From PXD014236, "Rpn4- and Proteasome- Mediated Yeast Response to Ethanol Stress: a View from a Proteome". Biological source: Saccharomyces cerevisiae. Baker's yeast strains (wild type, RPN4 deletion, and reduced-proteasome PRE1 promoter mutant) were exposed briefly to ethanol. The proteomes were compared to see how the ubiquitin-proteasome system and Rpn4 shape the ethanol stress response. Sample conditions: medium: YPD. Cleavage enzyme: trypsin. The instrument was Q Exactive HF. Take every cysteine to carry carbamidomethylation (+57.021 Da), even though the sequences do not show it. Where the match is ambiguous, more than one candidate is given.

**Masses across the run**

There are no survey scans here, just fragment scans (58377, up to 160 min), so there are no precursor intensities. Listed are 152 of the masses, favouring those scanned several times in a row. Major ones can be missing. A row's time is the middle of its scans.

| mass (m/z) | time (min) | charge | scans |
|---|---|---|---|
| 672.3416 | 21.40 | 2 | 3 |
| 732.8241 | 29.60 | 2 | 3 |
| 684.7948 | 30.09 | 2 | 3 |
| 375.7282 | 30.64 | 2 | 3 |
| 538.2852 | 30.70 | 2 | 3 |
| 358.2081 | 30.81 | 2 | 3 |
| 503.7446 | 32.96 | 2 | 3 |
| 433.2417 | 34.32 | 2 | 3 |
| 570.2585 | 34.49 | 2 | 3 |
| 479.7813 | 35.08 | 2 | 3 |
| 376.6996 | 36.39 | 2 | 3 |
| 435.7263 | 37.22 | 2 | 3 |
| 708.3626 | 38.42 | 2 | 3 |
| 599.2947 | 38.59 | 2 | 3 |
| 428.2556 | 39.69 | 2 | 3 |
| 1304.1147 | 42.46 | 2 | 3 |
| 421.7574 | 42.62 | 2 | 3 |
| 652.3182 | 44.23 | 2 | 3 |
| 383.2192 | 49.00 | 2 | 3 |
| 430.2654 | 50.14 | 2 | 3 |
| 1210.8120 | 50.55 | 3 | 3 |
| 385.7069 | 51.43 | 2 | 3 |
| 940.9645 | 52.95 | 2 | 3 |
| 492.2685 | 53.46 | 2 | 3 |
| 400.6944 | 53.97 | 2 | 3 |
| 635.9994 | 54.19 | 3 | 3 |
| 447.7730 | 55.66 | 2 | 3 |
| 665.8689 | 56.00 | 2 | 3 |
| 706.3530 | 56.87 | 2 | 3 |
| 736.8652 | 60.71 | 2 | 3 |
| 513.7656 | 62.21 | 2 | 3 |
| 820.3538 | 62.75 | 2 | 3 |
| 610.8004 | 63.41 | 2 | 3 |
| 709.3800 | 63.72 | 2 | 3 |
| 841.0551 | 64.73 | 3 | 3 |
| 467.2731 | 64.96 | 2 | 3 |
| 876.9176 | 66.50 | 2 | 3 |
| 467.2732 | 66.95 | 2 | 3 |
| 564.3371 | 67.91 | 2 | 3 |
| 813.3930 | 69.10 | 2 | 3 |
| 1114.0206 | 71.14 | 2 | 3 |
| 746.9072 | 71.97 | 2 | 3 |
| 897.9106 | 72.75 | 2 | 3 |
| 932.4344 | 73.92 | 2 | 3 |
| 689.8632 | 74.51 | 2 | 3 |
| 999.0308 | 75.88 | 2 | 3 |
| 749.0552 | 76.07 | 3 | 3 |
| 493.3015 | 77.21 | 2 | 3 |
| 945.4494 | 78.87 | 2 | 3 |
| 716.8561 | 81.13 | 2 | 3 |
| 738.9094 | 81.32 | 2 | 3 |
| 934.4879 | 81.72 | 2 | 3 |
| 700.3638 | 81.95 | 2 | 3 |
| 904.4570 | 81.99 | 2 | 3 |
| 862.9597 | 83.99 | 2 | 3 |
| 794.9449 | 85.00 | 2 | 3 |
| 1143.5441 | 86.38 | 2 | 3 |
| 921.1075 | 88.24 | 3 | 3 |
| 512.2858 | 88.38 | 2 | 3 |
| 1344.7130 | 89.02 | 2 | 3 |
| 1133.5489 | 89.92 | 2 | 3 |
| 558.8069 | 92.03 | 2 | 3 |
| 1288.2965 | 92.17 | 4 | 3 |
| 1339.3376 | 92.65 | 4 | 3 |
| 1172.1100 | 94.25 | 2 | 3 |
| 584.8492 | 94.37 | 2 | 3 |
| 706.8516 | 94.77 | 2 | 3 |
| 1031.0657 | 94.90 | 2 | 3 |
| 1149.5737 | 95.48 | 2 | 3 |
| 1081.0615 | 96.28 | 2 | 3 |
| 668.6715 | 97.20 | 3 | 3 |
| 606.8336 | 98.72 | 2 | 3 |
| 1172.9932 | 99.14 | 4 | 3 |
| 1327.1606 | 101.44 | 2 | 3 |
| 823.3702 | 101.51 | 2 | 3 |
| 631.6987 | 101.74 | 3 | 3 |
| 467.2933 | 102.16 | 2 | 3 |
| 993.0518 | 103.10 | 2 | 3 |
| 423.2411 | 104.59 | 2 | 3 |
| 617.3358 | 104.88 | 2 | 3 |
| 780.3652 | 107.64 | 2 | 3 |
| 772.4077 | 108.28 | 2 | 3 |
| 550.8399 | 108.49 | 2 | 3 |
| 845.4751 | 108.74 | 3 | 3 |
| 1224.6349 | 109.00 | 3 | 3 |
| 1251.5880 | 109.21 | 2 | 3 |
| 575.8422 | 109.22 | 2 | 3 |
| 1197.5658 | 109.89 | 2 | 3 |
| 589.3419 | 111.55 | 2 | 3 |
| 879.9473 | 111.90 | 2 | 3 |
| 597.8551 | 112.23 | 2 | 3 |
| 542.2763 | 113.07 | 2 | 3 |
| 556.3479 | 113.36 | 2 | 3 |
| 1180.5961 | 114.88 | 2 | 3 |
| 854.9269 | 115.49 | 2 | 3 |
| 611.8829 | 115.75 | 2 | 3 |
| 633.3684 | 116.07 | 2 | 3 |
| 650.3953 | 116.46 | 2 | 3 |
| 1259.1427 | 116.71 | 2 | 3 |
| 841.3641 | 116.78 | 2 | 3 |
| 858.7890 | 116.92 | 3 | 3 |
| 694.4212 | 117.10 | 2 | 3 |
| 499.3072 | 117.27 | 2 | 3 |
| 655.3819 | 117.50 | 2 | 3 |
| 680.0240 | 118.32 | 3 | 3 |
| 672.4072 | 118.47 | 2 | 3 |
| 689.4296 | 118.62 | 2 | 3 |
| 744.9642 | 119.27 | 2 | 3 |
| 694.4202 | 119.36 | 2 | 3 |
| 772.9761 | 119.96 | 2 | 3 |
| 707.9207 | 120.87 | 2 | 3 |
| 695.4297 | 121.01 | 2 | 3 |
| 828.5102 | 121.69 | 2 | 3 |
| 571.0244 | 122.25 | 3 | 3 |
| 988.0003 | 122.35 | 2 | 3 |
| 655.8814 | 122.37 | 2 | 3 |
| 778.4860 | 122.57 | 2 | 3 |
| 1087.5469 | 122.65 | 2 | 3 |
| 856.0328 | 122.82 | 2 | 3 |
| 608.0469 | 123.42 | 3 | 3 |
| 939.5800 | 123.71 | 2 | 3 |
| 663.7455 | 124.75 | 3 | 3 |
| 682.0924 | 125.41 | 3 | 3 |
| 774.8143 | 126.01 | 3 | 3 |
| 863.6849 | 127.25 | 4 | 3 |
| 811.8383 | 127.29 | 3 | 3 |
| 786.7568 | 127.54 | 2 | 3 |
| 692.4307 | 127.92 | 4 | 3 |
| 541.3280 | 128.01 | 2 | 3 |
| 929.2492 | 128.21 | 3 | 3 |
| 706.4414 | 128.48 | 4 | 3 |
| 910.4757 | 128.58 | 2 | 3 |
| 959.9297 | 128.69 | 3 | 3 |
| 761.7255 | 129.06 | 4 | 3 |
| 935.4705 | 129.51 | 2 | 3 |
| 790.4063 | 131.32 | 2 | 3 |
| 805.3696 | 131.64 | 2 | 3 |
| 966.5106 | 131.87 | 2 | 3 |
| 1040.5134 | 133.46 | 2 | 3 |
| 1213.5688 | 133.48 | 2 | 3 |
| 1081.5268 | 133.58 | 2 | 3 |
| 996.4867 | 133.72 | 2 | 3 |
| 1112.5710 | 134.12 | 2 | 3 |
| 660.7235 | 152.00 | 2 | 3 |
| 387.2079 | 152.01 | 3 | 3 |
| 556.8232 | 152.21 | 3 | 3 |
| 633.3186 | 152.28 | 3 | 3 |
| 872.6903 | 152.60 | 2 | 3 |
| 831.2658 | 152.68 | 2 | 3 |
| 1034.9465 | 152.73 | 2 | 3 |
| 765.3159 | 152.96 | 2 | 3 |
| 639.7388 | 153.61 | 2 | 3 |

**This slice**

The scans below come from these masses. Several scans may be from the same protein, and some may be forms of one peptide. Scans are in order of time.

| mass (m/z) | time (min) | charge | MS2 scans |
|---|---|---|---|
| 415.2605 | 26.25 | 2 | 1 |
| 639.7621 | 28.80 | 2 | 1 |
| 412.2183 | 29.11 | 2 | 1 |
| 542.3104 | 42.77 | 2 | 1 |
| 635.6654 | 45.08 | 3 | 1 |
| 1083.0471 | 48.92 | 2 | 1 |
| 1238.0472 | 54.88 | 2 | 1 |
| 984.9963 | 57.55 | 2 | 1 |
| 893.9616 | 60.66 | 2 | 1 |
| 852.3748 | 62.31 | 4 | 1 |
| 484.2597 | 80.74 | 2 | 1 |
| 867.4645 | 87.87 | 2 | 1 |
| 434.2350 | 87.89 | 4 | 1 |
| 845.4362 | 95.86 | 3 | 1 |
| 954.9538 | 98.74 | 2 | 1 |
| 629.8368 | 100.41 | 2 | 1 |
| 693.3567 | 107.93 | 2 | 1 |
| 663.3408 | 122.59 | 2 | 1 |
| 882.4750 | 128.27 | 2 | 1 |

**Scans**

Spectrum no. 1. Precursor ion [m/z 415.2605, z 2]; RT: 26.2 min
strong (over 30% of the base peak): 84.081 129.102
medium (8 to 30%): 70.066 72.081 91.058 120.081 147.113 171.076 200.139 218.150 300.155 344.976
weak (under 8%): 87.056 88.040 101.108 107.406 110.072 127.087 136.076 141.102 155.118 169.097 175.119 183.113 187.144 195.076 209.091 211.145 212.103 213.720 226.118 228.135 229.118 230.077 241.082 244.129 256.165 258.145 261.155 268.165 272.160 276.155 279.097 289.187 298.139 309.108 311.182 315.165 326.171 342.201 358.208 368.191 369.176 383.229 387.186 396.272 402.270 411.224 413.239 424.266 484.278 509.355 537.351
Labelled peaks: 84.081: Imm-K-NH3 | 88.040: Imm-D | 101.108: a1 | 129.102: y1-H2O | 147.113: y1 | 183.113: b2-NH3 | 200.139: b2 | 218.150: y2 | 272.160: y3-NH3 | 289.187: y3 | 298.139: b3-NH3 | 315.165: b3 | 402.270: y4 | 411.224: b4-NH3
Candidate: KADLLAAK
Est. probability: 0.99
Next best: none close
Protein: Nuclear polyadenylated RNA-binding protein NAB2 (NAB2, P32505)

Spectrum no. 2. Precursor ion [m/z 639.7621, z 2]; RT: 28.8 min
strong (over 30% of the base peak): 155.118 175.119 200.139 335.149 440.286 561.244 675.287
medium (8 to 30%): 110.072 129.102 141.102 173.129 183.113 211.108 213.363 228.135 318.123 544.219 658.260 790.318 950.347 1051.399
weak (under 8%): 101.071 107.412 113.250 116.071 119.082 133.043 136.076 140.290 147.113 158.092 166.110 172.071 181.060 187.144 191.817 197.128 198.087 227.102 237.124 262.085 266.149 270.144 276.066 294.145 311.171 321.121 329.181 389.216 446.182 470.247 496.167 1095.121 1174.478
Labelled peaks: 133.043: Imm-C(cam) | 158.092: y1-NH3 | 175.119: y1 | 200.139: a2 | 211.108: b2-NH3 | 227.102: internal PE | 228.135: b2 | 262.085: internal TC | 276.066: internal CD | 311.171: b3-H2O | 318.123: y2-NH3 | 329.181: b3 | 335.149: y2 | 446.182: y3-H2O | 544.219: y4-NH3 | 561.244: y4 | 658.260: y5-NH3 | 675.287: y5 | 790.318: y6 | 950.347: y7 | 1051.399: y8
Candidate: NLTCDNPECR
Est. probability: 0.99
Next best: none close
Protein: Nuclear polyadenylated RNA-binding protein NAB2 (NAB2, P32505)

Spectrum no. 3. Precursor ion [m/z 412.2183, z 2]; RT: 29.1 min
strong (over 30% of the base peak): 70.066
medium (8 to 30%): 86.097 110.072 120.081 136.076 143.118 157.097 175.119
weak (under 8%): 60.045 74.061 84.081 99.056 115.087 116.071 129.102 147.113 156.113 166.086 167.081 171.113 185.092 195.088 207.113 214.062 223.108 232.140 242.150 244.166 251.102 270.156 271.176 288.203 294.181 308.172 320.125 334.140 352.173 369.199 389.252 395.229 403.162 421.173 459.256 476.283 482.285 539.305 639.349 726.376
Labelled peaks: 60.045: Imm-S | 70.066: Imm-P | 74.061: Imm-T | 86.097: Imm-L/I | 136.076: Imm-Y | 157.097: a2 | 167.081: b2-H2O | 175.119: y1 | 185.092: b2 | 223.108: internal SY-CO | 251.102: internal SY | 271.176: y2-NH3 | 288.203: y2 | 389.252: y3 | 459.256: y4-NH3 | 476.283: y4 | 639.349: y5 | 726.376: y6
Candidate: PSYSTIR
Est. probability: 0.99
Next best: none close
Protein: Large ribosomal subunit protein uL30A (RPL7A, P05737) (or a close relative)

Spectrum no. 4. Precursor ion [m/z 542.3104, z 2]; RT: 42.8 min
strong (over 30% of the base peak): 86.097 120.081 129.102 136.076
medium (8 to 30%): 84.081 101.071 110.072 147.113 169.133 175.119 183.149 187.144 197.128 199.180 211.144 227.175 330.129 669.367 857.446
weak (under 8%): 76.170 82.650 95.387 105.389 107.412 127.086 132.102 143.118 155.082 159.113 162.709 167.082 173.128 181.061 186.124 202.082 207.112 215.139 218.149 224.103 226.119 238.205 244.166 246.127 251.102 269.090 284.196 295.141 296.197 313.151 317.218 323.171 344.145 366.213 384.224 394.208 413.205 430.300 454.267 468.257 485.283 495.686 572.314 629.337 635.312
Labelled peaks: 86.097: Imm-L/I | 175.119: y1 | 199.180: a2 | 227.175: b2 | 296.197: b3-H2O | 468.257: y4-NH3 | 485.283: y4 | 572.314: y5 | 669.367: y6 | 857.446: y8
Candidate: LLSTPSPVNR
Est. probability: 0.98
Next best: none close
Protein: Protein ECM21 (ECM21, P38167)

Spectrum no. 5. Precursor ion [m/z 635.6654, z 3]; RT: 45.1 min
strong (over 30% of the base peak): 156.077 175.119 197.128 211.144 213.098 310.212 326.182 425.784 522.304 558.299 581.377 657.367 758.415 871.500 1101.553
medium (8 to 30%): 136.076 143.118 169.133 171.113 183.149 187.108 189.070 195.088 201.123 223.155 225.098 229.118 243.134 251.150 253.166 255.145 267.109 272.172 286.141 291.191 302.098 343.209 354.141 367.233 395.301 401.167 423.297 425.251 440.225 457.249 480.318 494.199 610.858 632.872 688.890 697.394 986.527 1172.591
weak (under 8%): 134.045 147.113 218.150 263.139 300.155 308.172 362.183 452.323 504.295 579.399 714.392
Labelled peaks: 175.119: y1 | 255.145: y2-NH3 | 272.172: y2 | 291.191: y5++ | 425.784: y7++ | 494.199: b5-H2O | 581.377: y5 | 632.872: y11++ | 697.394: y12++
Candidate: ESASHETPTDLRPVIPR
Est. probability: 0.90
Next best: none close
Protein: Protein EAP1 (EAP1, P36041)

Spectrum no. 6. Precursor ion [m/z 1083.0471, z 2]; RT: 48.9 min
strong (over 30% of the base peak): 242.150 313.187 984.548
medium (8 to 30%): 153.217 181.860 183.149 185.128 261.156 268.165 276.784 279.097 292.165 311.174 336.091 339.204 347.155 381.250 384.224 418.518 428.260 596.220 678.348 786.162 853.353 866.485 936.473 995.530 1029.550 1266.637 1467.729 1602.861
Labelled peaks: 185.128: b2 | 242.150: b3 | 261.156: y2 | 313.187: b4 | 866.485: y7 | 995.530: y8 | 1266.637: y11 | 1467.729: y13
Candidate: AIGALASNNSGVDEHNQILNK
Est. probability: 0.90
Next best: none close
Protein: U3 small nucleolar RNA-associated protein 10 (UTP10, P42945)

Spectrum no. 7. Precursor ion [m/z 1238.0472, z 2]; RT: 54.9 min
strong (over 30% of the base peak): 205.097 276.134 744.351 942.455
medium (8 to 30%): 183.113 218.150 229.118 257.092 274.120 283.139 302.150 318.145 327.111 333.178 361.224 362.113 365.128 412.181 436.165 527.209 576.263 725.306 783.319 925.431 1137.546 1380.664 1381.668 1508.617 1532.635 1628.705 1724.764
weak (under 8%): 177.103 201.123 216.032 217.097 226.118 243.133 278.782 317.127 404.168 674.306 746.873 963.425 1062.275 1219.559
Labelled peaks: 177.103: a2 | 201.123: y2-NH3 | 205.097: b2 | 218.150: y2 | 274.120: internal LC | 276.134: b3 | 283.139: internal PAN | 302.150: internal PFG | 333.178: y3 | 362.113: internal CSN | 412.181: internal PANE | 527.209: internal PANED | 576.263: y5 | 744.351: y7 | 925.431: y9-NH3 | 942.455: y9 | 963.425: y18++ | 1380.664: y13 | 1381.668: y13 isotope | 1532.635: b14 | 1724.764: y16
Candidate: FGALCSNPSCPFGHPTPANEDAK as its M+1 isotope
Est. probability: 0.90
Next best: none close
Protein: Nuclear polyadenylated RNA-binding protein NAB2 (NAB2, P32505)

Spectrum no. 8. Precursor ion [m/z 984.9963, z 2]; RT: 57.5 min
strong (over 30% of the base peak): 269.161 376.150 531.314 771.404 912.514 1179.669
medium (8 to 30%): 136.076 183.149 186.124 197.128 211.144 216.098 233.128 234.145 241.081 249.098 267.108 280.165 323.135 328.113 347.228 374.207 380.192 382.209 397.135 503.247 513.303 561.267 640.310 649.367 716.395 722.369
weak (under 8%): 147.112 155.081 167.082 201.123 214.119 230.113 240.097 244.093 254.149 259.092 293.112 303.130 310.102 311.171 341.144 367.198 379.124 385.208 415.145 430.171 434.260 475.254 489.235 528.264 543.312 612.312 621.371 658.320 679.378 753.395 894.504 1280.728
Labelled peaks: 147.112: y1 | 234.145: y2 | 241.081: b2-H2O | 254.149: internal PVG | 259.092: b2 | 303.130: internal SSQ | 328.113: b3-H2O | 347.228: y3 | 382.209: internal PVGQ | 385.208: internal PSLS | 415.145: b4-H2O | 434.260: y4 | 513.303: y10++ | 531.314: y5 | 716.395: y7 | 894.504: y9-H2O | 912.514: y9 | 1179.669: y12 | 1280.728: y13
Candidate: EESSQQTPGIPVGQPSLSK
Est. probability: 0.50
Next best: EESSQQTPGIPVGQPSISK (0.50)
Protein: Protein EAP1 (EAP1, P36041)

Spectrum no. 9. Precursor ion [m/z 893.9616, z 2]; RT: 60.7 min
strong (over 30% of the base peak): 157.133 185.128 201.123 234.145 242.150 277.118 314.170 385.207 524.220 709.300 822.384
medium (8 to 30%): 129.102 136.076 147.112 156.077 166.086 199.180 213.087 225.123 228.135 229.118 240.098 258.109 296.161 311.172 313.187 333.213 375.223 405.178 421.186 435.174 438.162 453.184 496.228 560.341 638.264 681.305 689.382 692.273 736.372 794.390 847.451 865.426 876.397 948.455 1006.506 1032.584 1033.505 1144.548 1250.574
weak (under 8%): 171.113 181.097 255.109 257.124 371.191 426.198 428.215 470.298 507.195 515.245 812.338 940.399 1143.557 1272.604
Labelled peaks: 129.102: y1-H2O | 147.112: y1 | 157.133: a2 | 185.128: b2 | 234.145: y2 | 296.161: b3-H2O | 313.187: internal ALQ | 314.170: b3 | 333.213: y3 | 385.207: b4 | 428.215: internal AENI | 560.341: y5 | 689.382: y6 | 847.451: y8 | 1033.505: y10 | 1143.557: y11-H2O | 1144.548: y11-NH3 | 1272.604: y12-NH3
Candidate: ALEALQQGESAENIVSK
Est. probability: 0.99
Next best: none close
Protein: Nuclear polyadenylated RNA-binding protein NAB2 (NAB2, P32505)

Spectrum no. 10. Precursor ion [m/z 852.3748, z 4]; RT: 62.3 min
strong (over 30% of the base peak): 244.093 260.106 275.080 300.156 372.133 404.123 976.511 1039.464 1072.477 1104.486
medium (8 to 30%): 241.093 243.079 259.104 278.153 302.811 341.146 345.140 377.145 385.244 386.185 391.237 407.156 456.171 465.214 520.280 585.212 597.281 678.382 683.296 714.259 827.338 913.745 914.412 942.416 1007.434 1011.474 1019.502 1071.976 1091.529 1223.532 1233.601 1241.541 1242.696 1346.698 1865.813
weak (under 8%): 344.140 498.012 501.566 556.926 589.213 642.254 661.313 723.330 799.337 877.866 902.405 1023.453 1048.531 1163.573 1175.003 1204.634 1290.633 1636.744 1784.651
Labelled peaks: 260.106: b2 | 278.153: y2 | 341.146: internal PNE | 372.133: internal PNC | 386.185: internal CPK | 391.237: y3 | 404.123: internal CNE | 407.156: internal NEY | 456.171: internal PNED | 520.280: y4 | 585.212: internal PNEDE | 597.281: internal PNCPK | 642.254: internal PPGTCE | 714.259: internal PNEDEE | 799.337: b14-NH3++ | 913.745: y23+++ | 1007.434: y8 | 1023.453: y17++ | 1071.976: y18++ | 1072.477: y18++ isotope | 1104.486: y9 | 1223.532: y10-H2O | 1241.541: y10
Candidate: VCNEYPNCPKPPGTCEFLHPNEDEELMK as its M+2 isotope
Est. probability: 0.90
Next best: none close
Protein: Nuclear polyadenylated RNA-binding protein NAB2 (NAB2, P32505)

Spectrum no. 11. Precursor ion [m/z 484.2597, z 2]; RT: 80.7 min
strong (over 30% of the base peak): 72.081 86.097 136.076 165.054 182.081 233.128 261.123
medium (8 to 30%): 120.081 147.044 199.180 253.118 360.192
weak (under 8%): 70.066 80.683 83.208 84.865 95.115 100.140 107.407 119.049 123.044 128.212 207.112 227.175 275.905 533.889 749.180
Labelled peaks: 70.066: Imm-P | 72.081: Imm-V | 86.097: Imm-L/I | 136.076: Imm-Y | 182.081: y1 | 199.180: a2 | 227.175: b2 | 233.128: internal PY-CO | 253.118: y2 | 261.123: internal PY | 360.192: internal PYV
Candidate: LIEPYVAY
Est. probability: 0.30
Next best: none close
Protein: Large ribosomal subunit protein uL30A (RPL7A, P05737) (or a close relative), if the peptide is right

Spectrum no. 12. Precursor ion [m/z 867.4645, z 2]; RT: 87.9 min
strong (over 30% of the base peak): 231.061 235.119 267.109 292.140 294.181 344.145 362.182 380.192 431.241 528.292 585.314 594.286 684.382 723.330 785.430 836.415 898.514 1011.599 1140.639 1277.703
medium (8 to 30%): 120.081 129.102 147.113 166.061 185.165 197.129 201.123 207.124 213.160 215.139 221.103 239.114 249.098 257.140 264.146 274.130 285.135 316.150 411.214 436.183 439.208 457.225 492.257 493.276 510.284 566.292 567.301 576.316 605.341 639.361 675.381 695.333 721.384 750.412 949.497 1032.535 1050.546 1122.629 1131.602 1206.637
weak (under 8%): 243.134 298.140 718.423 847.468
Labelled peaks: 120.081: Imm-F | 129.102: y1-H2O | 147.113: y1 | 197.129: internal IT-H2O | 201.123: internal TV | 207.124: internal PH-CO | 215.139: internal IT | 231.061: b2 | 235.119: internal PH | 239.114: internal HE-CO | 243.134: internal EI | 249.098: internal HE-H2O | 257.140: internal HF-CO | 267.109: internal HE | 285.135: internal HF | 292.140: internal GPH | 294.181: y2 | 316.150: a3 | 344.145: b3 | 362.182: internal IHE-H2O | 380.192: internal IHE | 431.241: y3 | 439.208: internal GPHF | 457.225: b4 | 493.276: internal LIHE | 510.284: y4-H2O | 528.292: y4 | 566.292: a5 | 585.314: y5 | 594.286: b5 | 684.382: y6 | 695.333: a6 | 723.330: b6 | 785.430: y7 | 836.415: b7 | 898.514: y8 | 949.497: b8 | 1011.599: y9 | 1032.535: b9-H2O | 1050.546: b9 | 1122.629: y10-H2O | 1131.602: b10-H2O | 1140.639: y10 | 1206.637: b11 | 1277.703: y11
Candidate: DDLIHEIITVGPHFK
Est. probability: 0.99
Next best: none close
Protein: Large ribosomal subunit protein uL30A (RPL7A, P05737) (or a close relative)

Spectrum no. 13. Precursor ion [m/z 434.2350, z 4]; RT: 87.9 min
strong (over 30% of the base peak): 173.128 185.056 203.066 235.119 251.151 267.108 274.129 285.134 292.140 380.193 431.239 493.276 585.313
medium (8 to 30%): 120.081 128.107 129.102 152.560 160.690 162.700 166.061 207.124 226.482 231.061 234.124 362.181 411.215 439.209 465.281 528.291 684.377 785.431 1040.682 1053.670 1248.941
Same neutral mass as scan 12, in a different charge state and at about the same time. Shared peaks include scan 12's b2, y3, y4, y5, y6 and y7.
Labelled peaks: 120.081: Imm-F | 129.102: y1-H2O | 203.066: a2 | 231.061: b2 | 292.140: internal GPH | 362.181: internal IHE-H2O | 380.193: internal IHE | 431.239: y3 | 439.209: internal GPHF | 493.276: internal LIHE | 528.291: y4 | 585.313: y5 | 684.377: y6 | 785.431: y7
Candidate: DDLIHEIITVGPHFK
Est. probability: 0.90
Next best: none close
Protein: Large ribosomal subunit protein uL30A (RPL7A, P05737) (or a close relative)

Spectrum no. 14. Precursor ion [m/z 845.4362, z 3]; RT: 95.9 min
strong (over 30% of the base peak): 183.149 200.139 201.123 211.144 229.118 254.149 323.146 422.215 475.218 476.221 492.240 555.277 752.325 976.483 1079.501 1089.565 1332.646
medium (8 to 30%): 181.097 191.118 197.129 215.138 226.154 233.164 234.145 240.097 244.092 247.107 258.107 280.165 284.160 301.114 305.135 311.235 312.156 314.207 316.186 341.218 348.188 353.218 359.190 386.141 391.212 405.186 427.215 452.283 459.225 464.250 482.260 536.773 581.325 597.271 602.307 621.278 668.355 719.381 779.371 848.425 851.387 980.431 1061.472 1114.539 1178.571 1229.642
Labelled peaks: 183.149: internal LP-CO | 197.129: internal VP | 201.123: internal TV | 211.144: internal LP | 229.118: internal VE | 234.145: y2 | 240.097: internal EQ-H2O | 254.149: internal PGV | 258.107: internal EQ | 305.135: b3-H2O | 323.146: b3 | 348.188: y3 | 353.218: internal PGVV | 405.186: b4-NH3 | 422.215: b4 | 427.215: internal PTVE | 452.283: internal QLLP | 459.225: internal VEVM | 475.218: y5-NH3 | 482.260: internal PGVVE | 492.240: y5 | 536.773: b10-NH3++ | 555.277: internal PTVEQ | 581.325: internal PGVVEV | 602.307: b6-H2O | 621.278: y6 | 719.381: b7 | 752.325: y7 | 848.425: b8 | 851.387: y8 | 976.483: b9 | 980.431: y9 | 1079.501: y10 | 1089.565: b10 | 1178.571: y11 | 1332.646: y13
Candidate: ANHVPTVEQLLPGVVEVMEGSNSK
Est. probability: 0.99
Next best: none close
Protein: ATP synthase subunit delta, mitochondrial (ATP16, Q12165)

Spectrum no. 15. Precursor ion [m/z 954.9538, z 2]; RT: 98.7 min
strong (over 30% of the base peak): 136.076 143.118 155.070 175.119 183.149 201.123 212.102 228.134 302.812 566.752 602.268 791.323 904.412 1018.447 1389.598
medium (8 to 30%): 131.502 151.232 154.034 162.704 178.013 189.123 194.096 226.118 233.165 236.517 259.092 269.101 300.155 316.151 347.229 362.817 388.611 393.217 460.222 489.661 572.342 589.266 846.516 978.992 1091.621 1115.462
Labelled peaks: 189.123: y2 | 300.155: internal ADL | 316.151: internal SDL | 460.222: b4 | 566.752: b10++ | 589.266: b5 | 602.268: b11++ | 791.323: b7 | 904.412: b8 | 1018.447: b9 | 1115.462: b10-NH3 | 1389.598: b13
Candidate: KAEMESDLNNAADLFAGL
Est. probability: 0.99
Next best: none close
Protein: Eukaryotic translation initiation factor 3 subunit J (HCR1, Q05775)

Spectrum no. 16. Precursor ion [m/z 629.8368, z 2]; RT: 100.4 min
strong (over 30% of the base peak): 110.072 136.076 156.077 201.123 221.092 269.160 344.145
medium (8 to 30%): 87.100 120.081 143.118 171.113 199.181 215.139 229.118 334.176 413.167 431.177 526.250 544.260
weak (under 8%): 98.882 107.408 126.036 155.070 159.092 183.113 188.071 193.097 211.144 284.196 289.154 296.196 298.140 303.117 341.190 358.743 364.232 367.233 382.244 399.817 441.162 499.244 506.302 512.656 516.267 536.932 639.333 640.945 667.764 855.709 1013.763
Labelled peaks: 110.072: Imm-H | 136.076: Imm-Y | 143.118: internal GI-CO | 156.077: y1 | 171.113: internal GI | 183.113: internal LS-H2O | 193.097: a2 | 201.123: internal LS | 221.092: b2 | 229.118: internal ID | 269.160: y2 | 284.196: internal GIL | 334.176: b3 | 344.145: internal IDD | 364.232: y3-H2O | 382.244: y3 | 431.177: internal SIDD
Candidate: YGILSIDDLIH
Est. probability: 0.99
Next best: none close
Protein: Large ribosomal subunit protein uL30A (RPL7A, P05737) (or a close relative)

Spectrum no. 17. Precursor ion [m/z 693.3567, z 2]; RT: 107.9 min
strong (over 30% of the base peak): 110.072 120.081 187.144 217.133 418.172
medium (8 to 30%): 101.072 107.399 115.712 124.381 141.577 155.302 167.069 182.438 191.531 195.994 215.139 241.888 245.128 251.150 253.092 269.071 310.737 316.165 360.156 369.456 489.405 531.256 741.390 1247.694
Labelled peaks: 110.072: Imm-H | 120.081: Imm-F | 187.144: a2 | 215.139: b2 | 217.133: internal PF-CO | 245.128: internal PF | 251.150: internal LH | 253.092: internal HD | 316.165: internal PFA | 360.156: internal DPF | 418.172: y3 | 531.256: y4 | 741.390: y6
Candidate: TLDPFAPILHDF
Est. probability: 0.75
Next best: none close
Protein: Protein transport protein SEC1 (SEC1, P30619), if the peptide is right

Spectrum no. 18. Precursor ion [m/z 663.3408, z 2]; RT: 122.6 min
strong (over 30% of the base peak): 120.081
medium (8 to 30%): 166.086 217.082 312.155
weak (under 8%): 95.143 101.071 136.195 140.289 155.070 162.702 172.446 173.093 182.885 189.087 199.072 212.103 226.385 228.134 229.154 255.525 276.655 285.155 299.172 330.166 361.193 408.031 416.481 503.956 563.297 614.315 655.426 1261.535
Labelled peaks: 101.071: Imm-Q | 120.081: Imm-F | 166.086: y1 | 173.093: internal TA | 189.087: a2 | 199.072: b2-H2O | 217.082: b2 | 228.134: internal VQ | 285.155: internal ANV | 299.172: internal LAN | 312.155: b3-H2O | 330.166: b3 | 614.315: b6
Candidate: DTLANVVQTAFF
Est. probability: 0.65
Next best: none close
Protein: Nuclear polyadenylated RNA-binding protein NAB2 (NAB2, P32505), if the peptide is right

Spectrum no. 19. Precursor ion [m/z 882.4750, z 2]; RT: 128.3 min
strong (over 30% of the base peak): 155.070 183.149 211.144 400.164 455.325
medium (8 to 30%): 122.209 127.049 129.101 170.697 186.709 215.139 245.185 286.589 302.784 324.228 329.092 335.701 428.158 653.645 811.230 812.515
Labelled peaks: -
Candidate: unidentified

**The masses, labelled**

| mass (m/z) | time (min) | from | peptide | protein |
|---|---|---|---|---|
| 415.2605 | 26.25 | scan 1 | KADLLAAK | NAB2 |
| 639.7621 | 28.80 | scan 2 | NLTCDNPECR | NAB2 |
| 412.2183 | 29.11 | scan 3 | PSYSTIR | RPL7A (or a close relative) |
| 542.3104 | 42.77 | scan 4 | LLSTPSPVNR | ECM21 |
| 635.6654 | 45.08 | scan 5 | ESASHETPTDLRPVIPR | EAP1 |
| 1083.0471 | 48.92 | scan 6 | AIGALASNNSGVDEHNQILNK | UTP10 |
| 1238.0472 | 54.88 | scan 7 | FGALCSNPSCPFGHPTPANEDAK as its M+1 isotope | NAB2 |
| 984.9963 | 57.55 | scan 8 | EESSQQTPGIPVGQPSLSK (I or L uncertain) | EAP1 |
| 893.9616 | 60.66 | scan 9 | ALEALQQGESAENIVSK | NAB2 |
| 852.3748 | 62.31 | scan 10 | VCNEYPNCPKPPGTCEFLHPNEDEELMK as its M+2 isotope | NAB2 |
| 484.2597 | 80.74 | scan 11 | LIEPYVAY (only a guess) | RPL7A (or a close relative), if the peptide is right |
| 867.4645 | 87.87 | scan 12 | DDLIHEIITVGPHFK | RPL7A (or a close relative) |
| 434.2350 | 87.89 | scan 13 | DDLIHEIITVGPHFK | RPL7A (or a close relative) |
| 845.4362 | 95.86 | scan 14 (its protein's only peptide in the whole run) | ANHVPTVEQLLPGVVEVMEGSNSK | ATP16 (rests on one peptide) |
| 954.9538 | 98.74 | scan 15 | KAEMESDLNNAADLFAGL | HCR1 |
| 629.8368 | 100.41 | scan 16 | YGILSIDDLIH | RPL7A (or a close relative) |
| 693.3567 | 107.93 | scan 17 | TLDPFAPILHDF (uncertain) | SEC1, if the peptide is right |
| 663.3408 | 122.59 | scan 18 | DTLANVVQTAFF (uncertain) | NAB2, if the peptide is right |
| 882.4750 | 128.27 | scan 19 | unknown | - |

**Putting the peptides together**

- Scans 1, 2, 7, 9 and 10: 5 peptides of Nuclear polyadenylated RNA-binding protein NAB2 (NAB2, P32505). These scans cover residues 74-90, 282-309, 322-329, 342-364 and 374-383 of its 525 residues. Scan 18 may belong here too.
- Scans 3, 12, 13 and 16: 3 peptides of Large ribosomal subunit protein uL30A (RPL7A, P05737). These scans cover residues 139-145 and 176-196 of its 244 residues. Each could also come from a close relative. Scan 11 may belong here too.
- Scans 5 and 8: 2 peptides of Protein EAP1 (EAP1, P36041). These scans cover residues 262-278 and 296-314 of its 632 residues.